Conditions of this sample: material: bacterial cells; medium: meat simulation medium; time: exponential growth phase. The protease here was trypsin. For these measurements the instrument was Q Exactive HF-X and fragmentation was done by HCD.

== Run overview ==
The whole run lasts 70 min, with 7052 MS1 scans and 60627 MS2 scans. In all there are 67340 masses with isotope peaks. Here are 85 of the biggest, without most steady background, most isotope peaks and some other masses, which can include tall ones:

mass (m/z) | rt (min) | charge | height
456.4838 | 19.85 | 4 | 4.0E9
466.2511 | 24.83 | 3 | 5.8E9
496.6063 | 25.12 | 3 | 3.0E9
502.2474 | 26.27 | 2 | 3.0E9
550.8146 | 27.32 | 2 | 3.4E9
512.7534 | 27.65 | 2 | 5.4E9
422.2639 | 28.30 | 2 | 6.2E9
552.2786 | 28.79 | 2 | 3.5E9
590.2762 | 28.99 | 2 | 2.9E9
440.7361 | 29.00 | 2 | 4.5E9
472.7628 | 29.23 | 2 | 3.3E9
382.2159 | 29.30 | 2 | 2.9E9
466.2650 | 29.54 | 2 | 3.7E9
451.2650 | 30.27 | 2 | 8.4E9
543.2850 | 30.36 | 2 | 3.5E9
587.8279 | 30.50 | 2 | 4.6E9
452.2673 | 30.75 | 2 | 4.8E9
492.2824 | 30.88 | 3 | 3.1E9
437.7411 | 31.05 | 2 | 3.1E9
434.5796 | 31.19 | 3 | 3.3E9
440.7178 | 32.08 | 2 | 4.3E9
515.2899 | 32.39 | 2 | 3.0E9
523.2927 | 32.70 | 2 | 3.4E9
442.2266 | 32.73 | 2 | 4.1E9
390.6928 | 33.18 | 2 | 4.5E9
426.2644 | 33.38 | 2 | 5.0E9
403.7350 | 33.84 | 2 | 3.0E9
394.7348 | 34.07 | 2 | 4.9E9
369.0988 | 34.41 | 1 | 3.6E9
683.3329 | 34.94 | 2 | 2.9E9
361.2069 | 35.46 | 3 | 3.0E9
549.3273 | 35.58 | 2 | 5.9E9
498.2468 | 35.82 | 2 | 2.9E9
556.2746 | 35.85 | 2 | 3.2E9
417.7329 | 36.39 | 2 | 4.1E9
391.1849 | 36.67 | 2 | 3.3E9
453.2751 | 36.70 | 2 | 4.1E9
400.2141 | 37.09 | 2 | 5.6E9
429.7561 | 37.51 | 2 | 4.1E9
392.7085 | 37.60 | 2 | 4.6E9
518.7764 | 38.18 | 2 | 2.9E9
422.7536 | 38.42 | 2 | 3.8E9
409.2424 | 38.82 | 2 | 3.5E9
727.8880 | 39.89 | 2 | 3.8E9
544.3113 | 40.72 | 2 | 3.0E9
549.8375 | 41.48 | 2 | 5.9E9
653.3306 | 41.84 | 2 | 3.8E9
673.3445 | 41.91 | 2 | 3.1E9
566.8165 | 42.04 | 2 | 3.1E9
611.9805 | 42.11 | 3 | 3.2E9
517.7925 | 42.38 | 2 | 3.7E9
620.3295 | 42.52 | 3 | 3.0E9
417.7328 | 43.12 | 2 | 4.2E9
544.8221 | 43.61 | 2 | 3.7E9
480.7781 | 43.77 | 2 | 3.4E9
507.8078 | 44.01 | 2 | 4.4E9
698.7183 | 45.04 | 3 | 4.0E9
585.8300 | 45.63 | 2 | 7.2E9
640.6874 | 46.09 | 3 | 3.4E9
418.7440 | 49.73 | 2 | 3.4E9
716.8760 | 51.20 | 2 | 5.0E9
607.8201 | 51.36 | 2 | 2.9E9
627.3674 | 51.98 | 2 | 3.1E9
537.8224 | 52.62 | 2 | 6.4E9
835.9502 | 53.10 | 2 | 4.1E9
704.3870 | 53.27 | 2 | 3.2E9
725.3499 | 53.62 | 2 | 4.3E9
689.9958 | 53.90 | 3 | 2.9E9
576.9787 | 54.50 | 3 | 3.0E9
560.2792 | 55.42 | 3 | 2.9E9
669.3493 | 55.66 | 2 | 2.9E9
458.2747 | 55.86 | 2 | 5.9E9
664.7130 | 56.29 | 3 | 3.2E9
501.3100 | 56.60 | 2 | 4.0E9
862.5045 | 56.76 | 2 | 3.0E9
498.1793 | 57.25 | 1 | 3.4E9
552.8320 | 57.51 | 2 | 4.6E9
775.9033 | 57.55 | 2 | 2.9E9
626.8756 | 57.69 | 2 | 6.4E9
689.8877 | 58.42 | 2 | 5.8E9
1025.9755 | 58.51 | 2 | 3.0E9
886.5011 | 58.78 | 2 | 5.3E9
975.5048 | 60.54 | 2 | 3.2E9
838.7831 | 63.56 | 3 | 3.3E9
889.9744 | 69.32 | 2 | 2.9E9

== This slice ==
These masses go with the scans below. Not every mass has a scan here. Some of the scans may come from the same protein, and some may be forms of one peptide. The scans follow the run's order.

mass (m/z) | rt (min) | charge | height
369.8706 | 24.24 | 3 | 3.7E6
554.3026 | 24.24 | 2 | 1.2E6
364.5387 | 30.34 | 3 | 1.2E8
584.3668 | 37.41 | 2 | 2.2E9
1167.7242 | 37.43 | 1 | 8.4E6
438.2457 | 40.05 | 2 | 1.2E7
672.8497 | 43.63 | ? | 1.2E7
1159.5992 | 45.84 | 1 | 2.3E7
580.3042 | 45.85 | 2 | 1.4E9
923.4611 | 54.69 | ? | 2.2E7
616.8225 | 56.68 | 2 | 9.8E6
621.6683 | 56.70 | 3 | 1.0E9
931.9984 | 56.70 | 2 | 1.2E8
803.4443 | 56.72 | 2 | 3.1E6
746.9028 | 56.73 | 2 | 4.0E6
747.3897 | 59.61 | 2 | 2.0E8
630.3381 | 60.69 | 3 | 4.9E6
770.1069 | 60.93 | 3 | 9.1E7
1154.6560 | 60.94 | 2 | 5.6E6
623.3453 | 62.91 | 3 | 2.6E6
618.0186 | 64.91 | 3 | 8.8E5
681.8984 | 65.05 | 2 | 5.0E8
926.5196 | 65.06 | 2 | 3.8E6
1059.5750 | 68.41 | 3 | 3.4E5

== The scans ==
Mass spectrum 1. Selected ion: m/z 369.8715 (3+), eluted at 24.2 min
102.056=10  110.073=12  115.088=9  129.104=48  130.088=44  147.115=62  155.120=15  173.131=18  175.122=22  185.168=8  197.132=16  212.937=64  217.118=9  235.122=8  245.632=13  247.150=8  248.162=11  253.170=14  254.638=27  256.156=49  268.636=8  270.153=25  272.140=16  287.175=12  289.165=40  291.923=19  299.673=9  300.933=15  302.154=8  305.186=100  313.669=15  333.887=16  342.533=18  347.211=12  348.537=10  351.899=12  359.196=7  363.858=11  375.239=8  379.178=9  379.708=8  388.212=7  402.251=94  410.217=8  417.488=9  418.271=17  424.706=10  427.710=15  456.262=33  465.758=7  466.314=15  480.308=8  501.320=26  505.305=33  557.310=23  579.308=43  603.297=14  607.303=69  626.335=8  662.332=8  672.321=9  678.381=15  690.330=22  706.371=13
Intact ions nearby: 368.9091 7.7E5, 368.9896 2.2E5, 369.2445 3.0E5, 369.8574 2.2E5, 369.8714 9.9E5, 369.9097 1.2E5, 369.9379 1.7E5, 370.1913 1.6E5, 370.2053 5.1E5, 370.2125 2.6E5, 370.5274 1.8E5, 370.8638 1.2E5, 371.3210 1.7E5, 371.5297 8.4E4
Possible peptides:
  LREGM[Oxidation]SIGTK: very strong
From: Large ribosomal subunit protein uL5 (rplE, A0AB35G0G1)
Assigned peaks: 102.056 -> immonium E | 129.104 -> y1-H2O | 130.088 -> y1-NH3 | 147.115 -> y1 | 248.162 -> y2 | 253.170 -> b2-NH3 | 287.175 -> y3-H2O | 302.154 -> b5^2+ | 305.186 -> y3 | 348.537 -> p-CH4SO^3+ | 359.196 -> int SIGT | 418.271 -> y4 | 456.262 -> b4 | 505.305 -> y5 | 603.297 -> b5 | 626.335 -> b6-CH4SO | 672.321 -> b6-H2O | 690.330 -> b6

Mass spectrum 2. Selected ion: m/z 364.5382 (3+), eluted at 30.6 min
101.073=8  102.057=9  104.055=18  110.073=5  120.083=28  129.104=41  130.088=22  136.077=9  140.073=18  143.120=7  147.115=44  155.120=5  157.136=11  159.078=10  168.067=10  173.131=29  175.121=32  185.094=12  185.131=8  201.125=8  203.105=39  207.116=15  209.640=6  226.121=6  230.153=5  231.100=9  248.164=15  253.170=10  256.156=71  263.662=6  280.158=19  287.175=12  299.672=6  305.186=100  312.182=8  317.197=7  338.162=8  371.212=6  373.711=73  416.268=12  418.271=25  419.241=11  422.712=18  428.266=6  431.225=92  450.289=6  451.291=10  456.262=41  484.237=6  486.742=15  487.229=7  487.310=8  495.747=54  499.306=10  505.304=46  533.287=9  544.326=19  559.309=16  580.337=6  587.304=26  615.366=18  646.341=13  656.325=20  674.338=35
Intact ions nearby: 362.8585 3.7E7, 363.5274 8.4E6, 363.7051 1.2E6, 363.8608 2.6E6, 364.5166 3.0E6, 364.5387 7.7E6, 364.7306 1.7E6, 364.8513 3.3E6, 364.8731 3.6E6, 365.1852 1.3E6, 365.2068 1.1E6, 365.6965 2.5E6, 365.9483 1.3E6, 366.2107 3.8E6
Relative to scan 1, the neutral mass is about 16.00 Da lighter. Shared peaks include that scan's b4, y1, y2, y3, y4 and y5. Shifted by that mass: scan 1's b5 to 587.304, b6 to 674.338.
Possible peptides:
  LREGMSIGTK: very strong
From: Large ribosomal subunit protein uL5 (rplE, A0AB35G0G1)
Assigned peaks: 102.057 -> immonium E | 104.055 -> immonium M | 129.104 -> y1-H2O | 130.088 -> y1-NH3 | 147.115 -> y1 | 201.125 -> y4-NH3^2+ | 209.640 -> y4^2+ | 230.153 -> y2-H2O | 248.164 -> y2 | 253.170 -> b2-NH3 | 287.175 -> y3-H2O | 305.186 -> y3 | 418.271 -> y4 | 428.266 -> a4 | 456.262 -> b4 | 505.304 -> y5 | 559.309 -> a5 | 587.304 -> b5 | 646.341 -> a6 | 656.325 -> b6-H2O | 674.338 -> b6

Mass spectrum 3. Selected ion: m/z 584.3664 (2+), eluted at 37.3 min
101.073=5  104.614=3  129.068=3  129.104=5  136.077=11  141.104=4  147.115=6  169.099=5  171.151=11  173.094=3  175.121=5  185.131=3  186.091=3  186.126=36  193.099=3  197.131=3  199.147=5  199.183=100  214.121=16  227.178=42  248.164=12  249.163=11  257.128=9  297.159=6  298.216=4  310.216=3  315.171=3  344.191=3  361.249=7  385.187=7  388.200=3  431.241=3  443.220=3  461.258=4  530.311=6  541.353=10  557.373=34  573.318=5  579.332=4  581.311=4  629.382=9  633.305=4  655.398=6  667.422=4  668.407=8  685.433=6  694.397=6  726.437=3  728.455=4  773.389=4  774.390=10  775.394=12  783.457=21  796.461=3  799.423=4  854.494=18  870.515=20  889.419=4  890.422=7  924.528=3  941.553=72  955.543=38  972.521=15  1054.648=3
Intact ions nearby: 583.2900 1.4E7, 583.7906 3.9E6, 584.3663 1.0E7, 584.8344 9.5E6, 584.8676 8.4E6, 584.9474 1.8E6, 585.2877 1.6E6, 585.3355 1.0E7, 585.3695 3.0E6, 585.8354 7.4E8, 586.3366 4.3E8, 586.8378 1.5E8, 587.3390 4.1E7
Possible peptides:
  LIAGQQPVITK: very strong
From: Large ribosomal subunit protein uL5 (rplE, A0AB35G0G1)
Assigned peaks: 101.073 -> immonium Q | 129.068 -> int AG | 129.104 -> y1-H2O | 147.115 -> y1 | 185.131 -> int IA | 186.091 -> int GQ | 197.131 -> int PV | 199.183 -> a2 | 227.178 -> b2 | 248.164 -> y2 | 257.128 -> int QQ | 298.216 -> b3 | 310.216 -> int PVI | 361.249 -> y3 | 385.187 -> int AGQQ | 557.373 -> y5 | 667.422 -> y6-H2O | 668.407 -> y6-NH3 | 685.433 -> y6 | 796.461 -> y7-NH3 | 870.515 -> y8 | 924.528 -> y9-NH3 | 941.553 -> y9 | 1054.648 -> y10
Likely co-fragmented peptide: NVTAGANPVGIR, 2+, precursor 584.83. Ions: 175.121 -> y1 | 214.121 -> b2 | 315.171 -> b3 | 541.353 -> y5 | 655.398 -> y6 | 726.437 -> y7 | 783.457 -> y8 | 854.494 -> y9 | 955.543 -> y10

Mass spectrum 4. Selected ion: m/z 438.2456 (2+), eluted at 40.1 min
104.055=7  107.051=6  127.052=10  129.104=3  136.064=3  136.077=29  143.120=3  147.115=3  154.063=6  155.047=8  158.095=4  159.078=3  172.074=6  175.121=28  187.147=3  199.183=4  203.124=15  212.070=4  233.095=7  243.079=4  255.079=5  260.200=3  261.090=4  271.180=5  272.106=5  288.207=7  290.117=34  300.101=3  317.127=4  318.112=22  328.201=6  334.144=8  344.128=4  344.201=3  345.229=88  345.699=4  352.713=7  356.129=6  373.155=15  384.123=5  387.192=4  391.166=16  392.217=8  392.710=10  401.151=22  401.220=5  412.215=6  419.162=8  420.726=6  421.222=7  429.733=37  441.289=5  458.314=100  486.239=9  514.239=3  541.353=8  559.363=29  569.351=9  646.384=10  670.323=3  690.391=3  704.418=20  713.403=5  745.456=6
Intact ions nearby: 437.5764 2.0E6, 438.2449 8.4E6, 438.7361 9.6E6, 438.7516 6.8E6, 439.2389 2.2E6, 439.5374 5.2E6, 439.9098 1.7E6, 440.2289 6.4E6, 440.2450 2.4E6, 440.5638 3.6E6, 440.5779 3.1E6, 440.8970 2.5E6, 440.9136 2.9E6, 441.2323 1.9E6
Possible peptides: unassigned

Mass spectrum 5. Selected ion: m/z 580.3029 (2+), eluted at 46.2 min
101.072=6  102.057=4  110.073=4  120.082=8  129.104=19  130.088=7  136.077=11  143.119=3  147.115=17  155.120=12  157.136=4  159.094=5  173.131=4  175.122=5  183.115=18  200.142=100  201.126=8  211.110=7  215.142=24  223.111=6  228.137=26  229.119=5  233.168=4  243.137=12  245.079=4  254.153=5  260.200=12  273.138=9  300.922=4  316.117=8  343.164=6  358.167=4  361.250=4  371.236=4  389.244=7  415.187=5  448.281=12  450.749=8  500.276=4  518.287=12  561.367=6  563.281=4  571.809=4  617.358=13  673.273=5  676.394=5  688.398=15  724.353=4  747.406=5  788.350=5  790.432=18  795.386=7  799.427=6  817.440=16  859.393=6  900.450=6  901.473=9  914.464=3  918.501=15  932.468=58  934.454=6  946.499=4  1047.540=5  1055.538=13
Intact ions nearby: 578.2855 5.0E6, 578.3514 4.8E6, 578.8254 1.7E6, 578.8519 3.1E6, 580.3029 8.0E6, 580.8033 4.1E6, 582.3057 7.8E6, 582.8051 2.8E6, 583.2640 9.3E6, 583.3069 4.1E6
Possible peptides:
  NLDEAVEELK: very strong
From: Large ribosomal subunit protein uL5 (rplE, A0AB35G0G1)
Assigned peaks: 102.057 -> immonium E | 129.104 -> y1-H2O | 130.088 -> y1-NH3 | 147.115 -> y1 | 200.142 -> a2 | 201.126 -> int LD-CO | 211.110 -> b2-NH3 | 215.142 -> int EL-CO | 228.137 -> b2 | 229.119 -> int LD | 243.137 -> int EL | 245.079 -> int DE | 260.200 -> y2 | 316.117 -> int DEA | 343.164 -> b3 | 358.167 -> int LDE | 371.236 -> y3-H2O | 389.244 -> y3 | 415.187 -> int DEAV | 500.276 -> y4-H2O | 518.287 -> y4 | 617.358 -> y5 | 688.398 -> y6 | 799.427 -> y7-H2O | 817.440 -> y7 | 914.464 -> y8-H2O | 932.468 -> y8

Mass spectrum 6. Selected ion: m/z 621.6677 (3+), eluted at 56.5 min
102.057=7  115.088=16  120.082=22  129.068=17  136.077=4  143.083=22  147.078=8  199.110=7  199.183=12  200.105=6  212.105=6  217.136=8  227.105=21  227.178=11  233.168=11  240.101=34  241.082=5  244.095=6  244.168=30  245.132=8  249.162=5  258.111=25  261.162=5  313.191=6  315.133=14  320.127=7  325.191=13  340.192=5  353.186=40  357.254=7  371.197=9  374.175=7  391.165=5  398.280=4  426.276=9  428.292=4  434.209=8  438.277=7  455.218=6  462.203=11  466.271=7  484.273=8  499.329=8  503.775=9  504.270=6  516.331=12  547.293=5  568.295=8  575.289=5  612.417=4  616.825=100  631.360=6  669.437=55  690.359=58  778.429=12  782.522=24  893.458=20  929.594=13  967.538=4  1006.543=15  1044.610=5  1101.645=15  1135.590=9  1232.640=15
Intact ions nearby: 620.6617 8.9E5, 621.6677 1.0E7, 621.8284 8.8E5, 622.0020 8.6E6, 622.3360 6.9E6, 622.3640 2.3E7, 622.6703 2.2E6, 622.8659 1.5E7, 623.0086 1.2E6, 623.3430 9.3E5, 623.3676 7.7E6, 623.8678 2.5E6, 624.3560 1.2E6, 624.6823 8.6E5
Possible peptides:
  EQLIFPEIDFDKVNR: very strong
From: Large ribosomal subunit protein uL5 (rplE, A0AB35G0G1)
Assigned peaks: 102.057 -> a1 | 120.082 -> immonium F | 199.110 -> int PE-CO | 199.183 -> int LI-CO | 217.136 -> int FP-CO | 227.105 -> int PE | 227.178 -> int LI | 233.168 -> int IF-CO | 240.101 -> b2-H2O | 241.082 -> b2-NH3 | 245.132 -> int FP | 258.111 -> b2 | 261.162 -> int IF | 340.192 -> int PEI | 353.186 -> b3-H2O | 371.197 -> b3 | 374.175 -> int FPE | 455.218 -> int PEID | 466.271 -> b4-H2O | 503.775 -> y8^2+ | 516.331 -> y4 | 568.295 -> y9^2+ | 616.825 -> y10^2+ | 631.360 -> y5 | 690.359 -> y11^2+ | 778.429 -> y6 | 893.458 -> y7 | 1006.543 -> y8 | 1135.590 -> y9 | 1232.640 -> b10
Likely co-fragmented peptide: AAGDFIGLAALPK, 2+, precursor 622.36. Ions: 143.083 -> b2 | 200.105 -> b3 | 244.168 -> y2 | 315.133 -> b4 | 357.254 -> y3 | 428.292 -> y4 | 462.203 -> b5 | 499.329 -> y5 | 575.289 -> b6 | 612.417 -> y6 | 669.437 -> y7 | 782.522 -> y8 | 929.594 -> y9 | 1101.645 -> y11

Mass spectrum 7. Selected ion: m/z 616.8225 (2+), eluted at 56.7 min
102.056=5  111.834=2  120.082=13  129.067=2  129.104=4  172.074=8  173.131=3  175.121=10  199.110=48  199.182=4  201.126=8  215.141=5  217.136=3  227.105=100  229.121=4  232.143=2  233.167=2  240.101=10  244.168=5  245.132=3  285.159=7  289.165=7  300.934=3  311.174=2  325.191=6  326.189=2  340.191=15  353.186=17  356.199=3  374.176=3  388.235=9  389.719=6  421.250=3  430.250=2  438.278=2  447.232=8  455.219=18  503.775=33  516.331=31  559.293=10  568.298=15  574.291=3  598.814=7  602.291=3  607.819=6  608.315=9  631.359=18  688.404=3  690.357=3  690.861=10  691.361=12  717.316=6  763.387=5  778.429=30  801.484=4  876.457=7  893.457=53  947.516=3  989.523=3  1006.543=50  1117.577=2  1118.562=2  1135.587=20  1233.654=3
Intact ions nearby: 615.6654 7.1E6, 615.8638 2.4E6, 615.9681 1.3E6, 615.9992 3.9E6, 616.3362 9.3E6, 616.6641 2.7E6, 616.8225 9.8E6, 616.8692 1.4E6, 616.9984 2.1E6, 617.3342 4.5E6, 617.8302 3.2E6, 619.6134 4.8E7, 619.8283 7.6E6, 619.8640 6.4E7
Compared with scan 6, the neutral mass is about 630.35 Da lighter. The peaks in common include scan 6's y4, y5, y6, y7, y8, y8^2+, y9 and y9^2+. Shifted by that mass: scan 6's b10 to 602.291 (b5 here).
Possible peptides:
  PEIDFDKVNR: very strong
From: Large ribosomal subunit protein uL5 (rplE, A0AB35G0G1)
Assigned peaks: 102.056 -> immonium E | 120.082 -> immonium F | 175.121 -> y1 | 199.110 -> a2 | 201.126 -> int ID-CO | 227.105 -> b2 | 229.121 -> int ID | 289.165 -> y2 | 340.191 -> b3 | 388.235 -> y3 | 389.719 -> y6^2+ | 447.232 -> y7^2+ | 455.219 -> b4 | 503.775 -> y8^2+ | 516.331 -> y4 | 559.293 -> y9-H2O^2+ | 568.298 -> y9^2+ | 574.291 -> a5 | 602.291 -> b5 | 607.819 -> p-H2O^2+ | 608.315 -> p-NH3^2+ | 631.359 -> y5 | 717.316 -> b6 | 778.429 -> y6 | 893.457 -> y7 | 989.523 -> y8-NH3 | 1006.543 -> y8 | 1117.577 -> y9-H2O | 1118.562 -> y9-NH3 | 1135.587 -> y9

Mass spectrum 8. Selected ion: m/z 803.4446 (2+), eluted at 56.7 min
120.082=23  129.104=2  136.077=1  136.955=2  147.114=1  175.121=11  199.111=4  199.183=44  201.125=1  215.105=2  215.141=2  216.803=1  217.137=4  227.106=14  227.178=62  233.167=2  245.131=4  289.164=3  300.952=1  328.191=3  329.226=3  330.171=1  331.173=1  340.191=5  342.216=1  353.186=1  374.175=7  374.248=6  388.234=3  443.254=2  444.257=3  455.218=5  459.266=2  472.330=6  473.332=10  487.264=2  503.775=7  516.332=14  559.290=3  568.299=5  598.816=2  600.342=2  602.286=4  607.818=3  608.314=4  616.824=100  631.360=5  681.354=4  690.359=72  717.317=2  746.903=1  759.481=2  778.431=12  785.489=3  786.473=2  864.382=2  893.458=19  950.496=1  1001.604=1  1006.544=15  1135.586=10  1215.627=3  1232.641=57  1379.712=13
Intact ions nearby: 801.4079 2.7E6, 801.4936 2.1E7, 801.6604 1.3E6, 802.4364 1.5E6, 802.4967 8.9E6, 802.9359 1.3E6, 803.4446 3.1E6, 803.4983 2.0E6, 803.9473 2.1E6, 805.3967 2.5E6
Relative to scan 6, the neutral mass is about 257.11 Da lighter. The two peak together, so the shorter may have broken off the longer in the ion source. The peaks in common include that scan's y6, y7, y8, y8^2+, y9, y9^2+, y10^2+ and y11^2+.
Possible peptides:
  LIFPEIDFDKVNR: very strong
From: Large ribosomal subunit protein uL5 (rplE, A0AB35G0G1)
Assigned peaks: 120.082 -> immonium F | 175.121 -> y1 | 199.111 -> int PE-CO | 199.183 -> a2 | 217.137 -> int FP-CO | 227.106 -> int PE | 227.178 -> b2 | 245.131 -> int FP | 289.164 -> y2 | 340.191 -> int PEI | 342.216 -> int KVN | 374.175 -> int FPE | 374.248 -> b3 | 388.234 -> y3 | 455.218 -> int PEID | 487.264 -> int IFPE | 503.775 -> y8^2+ | 516.332 -> y4 | 559.290 -> y9-H2O^2+ | 568.299 -> y9^2+ | 600.342 -> b5 | 602.286 -> int PEIDF | 607.818 -> y10-H2O^2+ | 608.314 -> y10-NH3^2+ | 616.824 -> y10^2+ | 631.360 -> y5 | 681.354 -> y11-H2O^2+ | 690.359 -> y11^2+ | 717.317 -> int PEIDFD | 746.903 -> y12^2+ | 778.431 -> y6 | 893.458 -> y7 | 1006.544 -> y8 | 1135.586 -> y9 | 1232.641 -> y10 | 1379.712 -> y11

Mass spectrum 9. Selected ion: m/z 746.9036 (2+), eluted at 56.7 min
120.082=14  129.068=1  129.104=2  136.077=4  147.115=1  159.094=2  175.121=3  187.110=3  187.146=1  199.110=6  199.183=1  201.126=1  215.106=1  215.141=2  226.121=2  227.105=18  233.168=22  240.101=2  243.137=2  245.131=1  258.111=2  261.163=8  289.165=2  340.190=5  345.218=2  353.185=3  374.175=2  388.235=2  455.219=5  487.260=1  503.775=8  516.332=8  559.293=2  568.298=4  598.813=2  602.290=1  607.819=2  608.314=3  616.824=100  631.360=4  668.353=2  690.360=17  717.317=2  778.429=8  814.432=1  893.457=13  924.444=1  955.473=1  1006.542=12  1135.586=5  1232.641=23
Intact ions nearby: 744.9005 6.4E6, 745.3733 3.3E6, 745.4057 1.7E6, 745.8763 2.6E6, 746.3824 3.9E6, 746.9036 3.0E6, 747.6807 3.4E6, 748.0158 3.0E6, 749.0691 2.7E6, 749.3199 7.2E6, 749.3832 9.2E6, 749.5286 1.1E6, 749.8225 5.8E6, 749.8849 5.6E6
Relative to scan 8, this peptide measures about 113.08 Da lighter. The two peak together, so the shorter may have broken off the longer in the ion source. Recurring here: that scan's y7, y8, y8^2+, y9, y9^2+, y10, y10^2+ and y11^2+. Moved by the same mass: that scan's b3 to 261.163 (b2 here), b5 to 487.260 (b4 here).
Possible peptides:
  IFPEIDFDKVNR: very strong
From: Large ribosomal subunit protein uL5 (rplE, A0AB35G0G1)
Assigned peaks: 120.082 -> immonium F | 175.121 -> y1 | 199.110 -> int PE-CO | 215.141 -> int EI-CO | 227.105 -> int PE | 233.168 -> a2 | 243.137 -> int EI | 245.131 -> int FP | 261.163 -> b2 | 289.165 -> y2 | 340.190 -> int PEI | 374.175 -> int FPE | 388.235 -> y3 | 455.219 -> int PEID | 487.260 -> b4 | 503.775 -> y8^2+ | 516.332 -> y4 | 559.293 -> y9-H2O^2+ | 568.298 -> y9^2+ | 602.290 -> int PEIDF | 607.819 -> y10-H2O^2+ | 608.314 -> y10-NH3^2+ | 616.824 -> y10^2+ | 631.360 -> y5 | 690.360 -> y11^2+ | 717.317 -> int PEIDFD | 778.429 -> y6 | 893.457 -> y7 | 1006.542 -> y8 | 1135.586 -> y9 | 1232.641 -> y10

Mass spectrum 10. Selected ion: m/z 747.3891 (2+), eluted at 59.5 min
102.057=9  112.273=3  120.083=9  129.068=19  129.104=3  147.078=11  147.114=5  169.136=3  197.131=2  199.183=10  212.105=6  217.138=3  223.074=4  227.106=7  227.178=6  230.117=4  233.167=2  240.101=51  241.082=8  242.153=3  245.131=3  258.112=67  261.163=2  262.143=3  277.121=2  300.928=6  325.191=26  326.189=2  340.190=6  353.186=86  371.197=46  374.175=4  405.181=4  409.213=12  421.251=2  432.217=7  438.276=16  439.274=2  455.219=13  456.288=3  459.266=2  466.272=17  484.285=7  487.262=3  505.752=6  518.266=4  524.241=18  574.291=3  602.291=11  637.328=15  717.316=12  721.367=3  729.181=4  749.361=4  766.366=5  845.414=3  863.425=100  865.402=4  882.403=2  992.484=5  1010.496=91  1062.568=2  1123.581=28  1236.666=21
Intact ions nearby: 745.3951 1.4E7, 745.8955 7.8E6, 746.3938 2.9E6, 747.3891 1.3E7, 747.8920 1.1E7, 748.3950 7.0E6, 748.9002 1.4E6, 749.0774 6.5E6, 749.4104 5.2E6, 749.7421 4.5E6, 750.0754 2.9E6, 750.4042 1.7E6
Against scan 6, the neutral mass is about 369.22 Da lighter. The peaks in common include scan 6's b2 and b3. Shifted by that mass: that scan's y4 to 147.114 (y1 here), y5 to 262.143 (y2 here), y6 to 409.213 (y3 here), y7 to 524.241 (y4 here), y8 to 637.328 (y5 here).
Possible peptides:
  EQLIFPEIDFDK: very strong
From: Large ribosomal subunit protein uL5 (rplE, A0AB35G0G1)
Assigned peaks: 102.057 -> a1 | 120.083 -> immonium F | 129.104 -> y1-H2O | 147.114 -> y1 | 199.183 -> int LI-CO | 217.138 -> int FP-CO | 227.106 -> int PE | 227.178 -> int LI | 230.117 -> a2 | 233.167 -> int IF-CO | 240.101 -> b2-H2O | 241.082 -> b2-NH3 | 242.153 -> int QL | 245.131 -> int FP | 258.112 -> b2 | 261.163 -> int IF | 262.143 -> y2 | 340.190 -> int PEI | 353.186 -> b3-H2O | 371.197 -> b3 | 374.175 -> int FPE | 409.213 -> y3 | 432.217 -> y7^2+ | 455.219 -> int PEID | 456.288 -> a4 | 466.272 -> b4-H2O | 484.285 -> b4 | 487.262 -> int IFPE | 505.752 -> y8^2+ | 524.241 -> y4 | 602.291 -> int PEIDF | 637.328 -> y5 | 717.316 -> int PEIDFD | 766.366 -> y6 | 845.414 -> y7-H2O | 863.425 -> y7 | 992.484 -> y8-H2O | 1010.496 -> y8 | 1123.581 -> y9 | 1236.666 -> y10

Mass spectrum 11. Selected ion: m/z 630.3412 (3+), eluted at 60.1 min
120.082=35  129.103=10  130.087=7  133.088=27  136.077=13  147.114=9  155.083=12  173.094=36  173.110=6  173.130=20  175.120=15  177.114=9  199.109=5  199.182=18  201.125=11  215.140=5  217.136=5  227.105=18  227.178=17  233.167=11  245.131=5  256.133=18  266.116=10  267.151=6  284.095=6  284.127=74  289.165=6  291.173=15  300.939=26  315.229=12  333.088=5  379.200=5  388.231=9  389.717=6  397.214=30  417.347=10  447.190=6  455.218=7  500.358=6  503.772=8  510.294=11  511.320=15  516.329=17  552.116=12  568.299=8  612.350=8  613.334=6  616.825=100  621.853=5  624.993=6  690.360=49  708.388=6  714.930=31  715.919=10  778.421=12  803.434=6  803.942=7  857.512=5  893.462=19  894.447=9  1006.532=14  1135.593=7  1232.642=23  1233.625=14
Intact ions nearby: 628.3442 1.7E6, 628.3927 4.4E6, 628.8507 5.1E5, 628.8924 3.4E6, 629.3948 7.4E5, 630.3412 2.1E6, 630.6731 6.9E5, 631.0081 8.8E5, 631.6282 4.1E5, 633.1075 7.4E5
Against scan 6, this peptide measures about 26.02 Da heavier. Shared peaks include scan 6's y6, y7, y8, y8^2+, y9, y9^2+, y10^2+ and y11^2+. Shifted by that mass: that scan's b2 to 284.127, b3 to 397.214.
Possible peptides:
  [Delta:H(2)C(2)]-EQLIFPEIDFDKVNR: strong
From: Large ribosomal subunit protein uL5 (rplE, A0AB35G0G1)
Assigned peaks: 120.082 -> immonium F | 175.120 -> y1 | 199.109 -> int PE-CO | 199.182 -> int LI-CO | 217.136 -> int FP-CO | 227.105 -> int PE | 227.178 -> int LI | 245.131 -> int FP | 256.133 -> a2 | 266.116 -> b2-H2O | 284.127 -> b2 | 289.165 -> y2 | 379.200 -> b3-H2O | 388.231 -> y3 | 389.717 -> y6^2+ | 397.214 -> b3 | 455.218 -> int PEID | 503.772 -> y8^2+ | 510.294 -> b4 | 516.329 -> y4 | 568.299 -> y9^2+ | 613.334 -> y5-H2O | 616.825 -> y10^2+ | 690.360 -> y11^2+ | 778.421 -> y6 | 803.434 -> y13^2+ | 803.942 -> y13^2+ iso1 | 893.462 -> y7 | 1006.532 -> y8 | 1135.593 -> y9 | 1232.642 -> y10

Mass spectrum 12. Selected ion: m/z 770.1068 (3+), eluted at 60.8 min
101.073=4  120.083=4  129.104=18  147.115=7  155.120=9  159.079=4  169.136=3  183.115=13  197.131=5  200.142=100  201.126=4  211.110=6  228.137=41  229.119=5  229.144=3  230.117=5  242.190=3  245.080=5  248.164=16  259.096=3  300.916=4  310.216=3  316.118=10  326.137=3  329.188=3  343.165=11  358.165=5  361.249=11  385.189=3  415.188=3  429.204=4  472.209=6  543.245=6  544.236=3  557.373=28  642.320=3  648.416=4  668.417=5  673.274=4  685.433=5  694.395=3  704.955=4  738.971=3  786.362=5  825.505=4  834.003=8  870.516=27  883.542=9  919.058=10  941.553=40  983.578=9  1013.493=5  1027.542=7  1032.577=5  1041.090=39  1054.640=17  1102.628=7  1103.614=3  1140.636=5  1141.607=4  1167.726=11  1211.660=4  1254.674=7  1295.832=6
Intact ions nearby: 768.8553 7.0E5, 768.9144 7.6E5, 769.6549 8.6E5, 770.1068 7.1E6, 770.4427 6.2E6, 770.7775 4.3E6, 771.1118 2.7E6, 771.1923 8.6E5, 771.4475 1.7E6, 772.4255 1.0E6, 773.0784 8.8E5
Against scan 3, the neutral mass is about 1140.58 Da heavier. Shared peaks include that scan's y1, y2, y3, y5, y6, y8, y9 and y10.
Possible peptides:
  NLDEAVEELKLIAGQQPVITK: very strong
From: Large ribosomal subunit protein uL5 (rplE, A0AB35G0G1)
Assigned peaks: 101.073 -> immonium Q | 129.104 -> y1-H2O | 147.115 -> y1 | 169.136 -> int PV-CO | 197.131 -> int PV | 200.142 -> a2 | 211.110 -> b2-NH3 | 228.137 -> b2 | 242.190 -> int LK | 245.080 -> int DE | 248.164 -> y2 | 259.096 -> int EE | 310.216 -> int PVI | 316.118 -> int DEA | 326.137 -> b3-NH3 | 343.165 -> b3 | 358.165 -> int LDE | 361.249 -> y3 | 385.189 -> int AGQQ | 415.188 -> int DEAV | 429.204 -> int LDEA | 472.209 -> b4 | 543.245 -> b5 | 557.373 -> y5 | 642.320 -> b6 | 648.416 -> y12^2+ | 685.433 -> y6 | 694.395 -> y19^3+ | 704.955 -> y13^2+ | 834.003 -> y15^2+ | 870.516 -> y8 | 883.542 -> y16^2+ | 919.058 -> y17^2+ | 941.553 -> y9 | 983.578 -> y18^2+ | 1013.493 -> b9 | 1032.577 -> y19-NH3^2+ | 1041.090 -> y19^2+ | 1054.640 -> y10 | 1167.726 -> y11 | 1254.674 -> b11 | 1295.832 -> y12

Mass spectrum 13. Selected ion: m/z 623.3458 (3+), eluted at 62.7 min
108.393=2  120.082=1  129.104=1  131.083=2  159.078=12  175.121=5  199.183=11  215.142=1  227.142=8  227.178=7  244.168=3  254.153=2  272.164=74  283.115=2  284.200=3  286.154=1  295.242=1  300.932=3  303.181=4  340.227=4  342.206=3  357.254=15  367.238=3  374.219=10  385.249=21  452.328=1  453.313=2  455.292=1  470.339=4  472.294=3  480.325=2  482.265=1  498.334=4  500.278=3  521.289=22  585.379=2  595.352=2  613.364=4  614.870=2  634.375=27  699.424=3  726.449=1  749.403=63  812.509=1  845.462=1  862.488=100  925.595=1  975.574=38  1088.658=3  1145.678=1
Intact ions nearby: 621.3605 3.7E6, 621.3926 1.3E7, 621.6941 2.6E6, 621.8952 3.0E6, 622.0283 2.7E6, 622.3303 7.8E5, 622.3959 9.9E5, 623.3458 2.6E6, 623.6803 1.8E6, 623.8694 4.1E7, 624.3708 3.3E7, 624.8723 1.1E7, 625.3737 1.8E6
Possible peptides:
  M[Oxidation]YEFLDKLINISLPR: strong
From: Large ribosomal subunit protein uL5 (rplE, A0AB35G0G1)
Assigned peaks: 120.082 -> immonium F | 175.121 -> y1 | 283.115 -> a2 | 472.294 -> y4 | 585.379 -> y5 | 699.424 -> y6 | 812.509 -> y7 | 925.595 -> y8
Likely co-fragmented peptide: TGLILDIFAQR, 2+, precursor 623.87. Ions: 159.078 -> b2 | 272.164 -> b3 | 303.181 -> y2 | 374.219 -> y3 | 385.249 -> b4 | 498.334 -> b5 | 521.289 -> y4 | 613.364 -> b6 | 634.375 -> y5 | 726.449 -> b7 | 749.403 -> y6 | 862.488 -> y7 | 975.574 -> y8 | 1088.658 -> y9 | 1145.678 -> y10

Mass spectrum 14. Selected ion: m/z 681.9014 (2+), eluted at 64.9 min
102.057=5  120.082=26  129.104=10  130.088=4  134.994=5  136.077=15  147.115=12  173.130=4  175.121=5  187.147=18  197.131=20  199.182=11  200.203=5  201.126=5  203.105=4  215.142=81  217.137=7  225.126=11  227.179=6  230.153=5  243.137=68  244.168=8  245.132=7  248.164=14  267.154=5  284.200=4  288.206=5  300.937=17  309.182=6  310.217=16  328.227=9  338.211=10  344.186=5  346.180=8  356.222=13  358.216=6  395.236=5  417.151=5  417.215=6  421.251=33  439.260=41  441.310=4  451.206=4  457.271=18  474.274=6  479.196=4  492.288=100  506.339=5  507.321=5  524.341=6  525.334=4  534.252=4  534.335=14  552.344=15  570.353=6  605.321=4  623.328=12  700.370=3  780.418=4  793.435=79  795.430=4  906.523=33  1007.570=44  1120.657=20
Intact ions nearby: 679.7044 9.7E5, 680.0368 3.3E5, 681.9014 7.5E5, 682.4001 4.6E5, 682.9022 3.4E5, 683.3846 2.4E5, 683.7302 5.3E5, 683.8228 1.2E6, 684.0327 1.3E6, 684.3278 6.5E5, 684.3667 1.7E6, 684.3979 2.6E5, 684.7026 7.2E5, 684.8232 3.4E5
Possible peptides:
  ELLTLLGMPFTK: strong
From: Large ribosomal subunit protein uL5 (rplE, A0AB35G0G1)
Assigned peaks: 102.057 -> a1 | 120.082 -> immonium F | 129.104 -> y1-H2O | 130.088 -> y1-NH3 | 147.115 -> y1 | 199.182 -> int LL-CO | 215.142 -> a2 | 217.137 -> int PF-CO | 225.126 -> b2-H2O | 227.179 -> int LL | 230.153 -> y2-H2O | 243.137 -> b2 | 245.132 -> int PF | 248.164 -> y2 | 284.200 -> int LLG | 328.227 -> a3 | 338.211 -> b3-H2O | 346.180 -> int PFT | 356.222 -> b3 | 395.236 -> y3 | 439.260 -> b4-H2O | 441.310 -> int LLTL | 457.271 -> b4 | 474.274 -> y4-H2O | 492.288 -> y4 | 552.344 -> b5-H2O | 570.353 -> b5 | 605.321 -> y5-H2O | 623.328 -> y5 | 793.435 -> y7 | 906.523 -> y8 | 1007.570 -> y9 | 1120.657 -> y10

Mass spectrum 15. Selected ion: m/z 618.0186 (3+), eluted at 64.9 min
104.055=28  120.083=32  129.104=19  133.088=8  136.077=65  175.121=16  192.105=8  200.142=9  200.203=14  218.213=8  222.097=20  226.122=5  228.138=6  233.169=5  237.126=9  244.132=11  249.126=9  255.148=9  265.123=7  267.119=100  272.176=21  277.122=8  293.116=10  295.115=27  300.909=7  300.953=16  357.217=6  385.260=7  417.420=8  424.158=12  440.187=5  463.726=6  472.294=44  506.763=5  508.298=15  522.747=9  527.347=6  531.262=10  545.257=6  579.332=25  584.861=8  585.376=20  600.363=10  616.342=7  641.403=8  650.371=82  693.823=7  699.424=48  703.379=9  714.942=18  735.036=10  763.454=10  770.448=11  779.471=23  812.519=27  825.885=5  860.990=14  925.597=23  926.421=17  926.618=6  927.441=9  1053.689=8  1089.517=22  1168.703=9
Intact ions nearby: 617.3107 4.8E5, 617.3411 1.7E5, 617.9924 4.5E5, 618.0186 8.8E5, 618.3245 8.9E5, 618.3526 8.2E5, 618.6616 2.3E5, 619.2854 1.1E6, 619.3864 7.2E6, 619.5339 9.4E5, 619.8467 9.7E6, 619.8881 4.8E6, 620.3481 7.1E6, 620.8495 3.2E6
Against scan 13, this peptide measures about 15.98 Da lighter. The peaks in common include that scan's y1, y4, y5, y6, y7 and y8.
Possible peptides:
  MYEFLDKLINISLPR: strong
From: Large ribosomal subunit protein uL5 (rplE, A0AB35G0G1)
Assigned peaks: 104.055 -> immonium M | 120.083 -> immonium F | 136.077 -> immonium Y | 175.121 -> y1 | 228.138 -> y4-NH3^2+ | 244.132 -> int DK | 249.126 -> int EF-CO | 255.148 -> y2-NH3 | 265.123 -> int YE-CO | 267.119 -> a2 | 272.176 -> y2 | 277.122 -> int EF | 293.116 -> int YE | 295.115 -> b2 | 357.217 -> int LDK | 385.260 -> y3 | 424.158 -> b3 | 440.187 -> int YEF | 472.294 -> y4 | 527.347 -> y9^2+ | 584.861 -> y10^2+ | 585.376 -> y5 | 641.403 -> y11^2+ | 699.424 -> y6 | 714.942 -> y12^2+ | 770.448 -> y13-H2O^2+ | 779.471 -> y13^2+ | 812.519 -> y7 | 860.990 -> y14^2+ | 925.597 -> y8 | 927.441 -> b7 | 1053.689 -> y9 | 1168.703 -> y10
Likely co-fragmented peptide: FGLDHEINYIAASFVR, 3+, precursor 617.99. Ions: 579.332 -> y5 | 650.371 -> y6 | 763.454 -> y7 | 1089.517 -> b9

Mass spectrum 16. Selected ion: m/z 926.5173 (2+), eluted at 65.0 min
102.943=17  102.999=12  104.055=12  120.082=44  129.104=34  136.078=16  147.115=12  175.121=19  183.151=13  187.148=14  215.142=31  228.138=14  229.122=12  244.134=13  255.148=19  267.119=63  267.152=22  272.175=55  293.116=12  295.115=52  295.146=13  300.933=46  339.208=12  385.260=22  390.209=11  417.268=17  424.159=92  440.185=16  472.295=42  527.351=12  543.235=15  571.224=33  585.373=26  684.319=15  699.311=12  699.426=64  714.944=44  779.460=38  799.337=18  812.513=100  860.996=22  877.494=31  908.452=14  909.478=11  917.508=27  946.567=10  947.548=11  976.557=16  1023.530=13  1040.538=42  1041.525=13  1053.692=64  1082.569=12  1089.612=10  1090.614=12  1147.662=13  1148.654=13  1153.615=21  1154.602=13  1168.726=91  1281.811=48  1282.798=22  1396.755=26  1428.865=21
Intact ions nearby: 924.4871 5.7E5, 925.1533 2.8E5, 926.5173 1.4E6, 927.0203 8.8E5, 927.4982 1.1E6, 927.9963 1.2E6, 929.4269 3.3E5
The same neutral mass as scan 15, at another charge and at about the same time. The peaks in common include scan 15's y6, y7, y9, y9^2+, y10, y12^2+, y13^2+ and y14^2+.
Possible peptides:
  MYEFLDKLINISLPR: very strong
From: Large ribosomal subunit protein uL5 (rplE, A0AB35G0G1)
Assigned peaks: 104.055 -> immonium M | 120.082 -> immonium F | 136.078 -> immonium Y | 175.121 -> y1 | 228.138 -> int IN | 229.122 -> int LD | 244.134 -> int DK | 255.148 -> y2-NH3 | 267.119 -> a2 | 272.175 -> y2 | 293.116 -> int YE | 295.115 -> b2 | 385.260 -> y3 | 390.209 -> int EFL | 424.159 -> b3 | 440.185 -> int YEF | 472.295 -> y4 | 527.351 -> y9^2+ | 543.235 -> a4 | 571.224 -> b4 | 585.373 -> y5 | 684.319 -> b5 | 699.426 -> y6 | 714.944 -> y12^2+ | 779.460 -> y13^2+ | 799.337 -> b6 | 812.513 -> y7 | 860.996 -> y14^2+ | 917.508 -> p-H2O^2+ | 1040.538 -> b8 | 1053.692 -> y9 | 1153.615 -> b9 | 1168.726 -> y10 | 1281.811 -> y11 | 1428.865 -> y12

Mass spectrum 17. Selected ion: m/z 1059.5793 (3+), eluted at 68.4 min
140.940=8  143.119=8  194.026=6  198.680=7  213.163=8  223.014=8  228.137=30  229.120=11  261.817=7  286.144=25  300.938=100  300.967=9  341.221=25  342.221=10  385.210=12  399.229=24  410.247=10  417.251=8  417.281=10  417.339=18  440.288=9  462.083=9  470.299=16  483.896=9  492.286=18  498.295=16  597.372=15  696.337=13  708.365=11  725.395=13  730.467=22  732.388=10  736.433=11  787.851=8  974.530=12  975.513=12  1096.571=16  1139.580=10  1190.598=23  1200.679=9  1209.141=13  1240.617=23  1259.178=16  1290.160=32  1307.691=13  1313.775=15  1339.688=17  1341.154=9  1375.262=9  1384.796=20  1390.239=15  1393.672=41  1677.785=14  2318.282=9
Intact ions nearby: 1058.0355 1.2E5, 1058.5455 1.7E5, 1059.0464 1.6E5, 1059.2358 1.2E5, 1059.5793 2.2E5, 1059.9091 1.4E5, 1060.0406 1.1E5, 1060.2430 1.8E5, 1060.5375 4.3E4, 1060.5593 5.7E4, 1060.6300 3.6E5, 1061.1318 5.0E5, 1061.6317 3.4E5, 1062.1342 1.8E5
Possible peptides:
  GLDIVVVTTAQNDEEGRELLTLLGM[Oxidation]PFTK with an M+1 precursor: strong
From: Large ribosomal subunit protein uL5 (rplE, A0AB35G0G1)
Assigned peaks: 143.119 -> a2 | 286.144 -> b3 | 399.229 -> b4 | 470.299 -> a5 | 492.286 -> y4 | 498.295 -> b5 | 597.372 -> b6 | 696.337 -> y6 | 1139.580 -> y20^2+ | 1240.617 -> y22^2+ | 1290.160 -> y23^2+ | 1307.691 -> y24-CH4SO^2+ | 1339.688 -> y24^2+

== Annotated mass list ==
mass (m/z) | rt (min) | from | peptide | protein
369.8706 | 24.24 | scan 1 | LREGM[Oxidation]SIGTK | rplE
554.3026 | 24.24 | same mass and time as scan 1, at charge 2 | LREGM[Oxidation]SIGTK | rplE
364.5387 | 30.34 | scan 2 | LREGMSIGTK | rplE
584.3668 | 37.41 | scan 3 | LIAGQQPVITK | rplE
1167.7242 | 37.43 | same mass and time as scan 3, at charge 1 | LIAGQQPVITK | rplE
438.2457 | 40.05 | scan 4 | unassigned | -
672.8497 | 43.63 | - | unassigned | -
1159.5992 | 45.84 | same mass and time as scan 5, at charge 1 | NLDEAVEELK | rplE
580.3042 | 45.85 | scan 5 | NLDEAVEELK | rplE
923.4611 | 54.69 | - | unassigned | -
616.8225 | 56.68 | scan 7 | PEIDFDKVNR | rplE
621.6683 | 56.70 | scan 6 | EQLIFPEIDFDKVNR | rplE
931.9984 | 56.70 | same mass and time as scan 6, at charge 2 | EQLIFPEIDFDKVNR | rplE
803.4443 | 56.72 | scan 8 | LIFPEIDFDKVNR | rplE
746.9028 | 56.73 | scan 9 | IFPEIDFDKVNR | rplE
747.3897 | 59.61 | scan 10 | EQLIFPEIDFDK | rplE
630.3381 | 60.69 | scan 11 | [Delta:H(2)C(2)]-EQLIFPEIDFDKVNR | rplE
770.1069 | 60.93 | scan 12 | NLDEAVEELKLIAGQQPVITK | rplE
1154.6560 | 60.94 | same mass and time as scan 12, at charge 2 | NLDEAVEELKLIAGQQPVITK | rplE
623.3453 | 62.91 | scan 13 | M[Oxidation]YEFLDKLINISLPR | rplE
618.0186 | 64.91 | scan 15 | MYEFLDKLINISLPR | rplE
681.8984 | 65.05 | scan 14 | ELLTLLGMPFTK | rplE
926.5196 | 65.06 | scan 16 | MYEFLDKLINISLPR | rplE
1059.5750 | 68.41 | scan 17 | GLDIVVVTTAQNDEEGRELLTLLGM[Oxidation]PFTK with an M+1 precursor | rplE

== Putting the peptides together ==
- Scans 1, 2, 3, 5, 6, 7, 8, 9, 10, 11, 12, 13, 14, 15, 16 and 17: 12 peptides of Large ribosomal subunit protein uL5 (rplE, A0AB35G0G1). These scans cover residues 50-70, 80-89, 97-111, 135-149 and 152-180 of its 180 residues.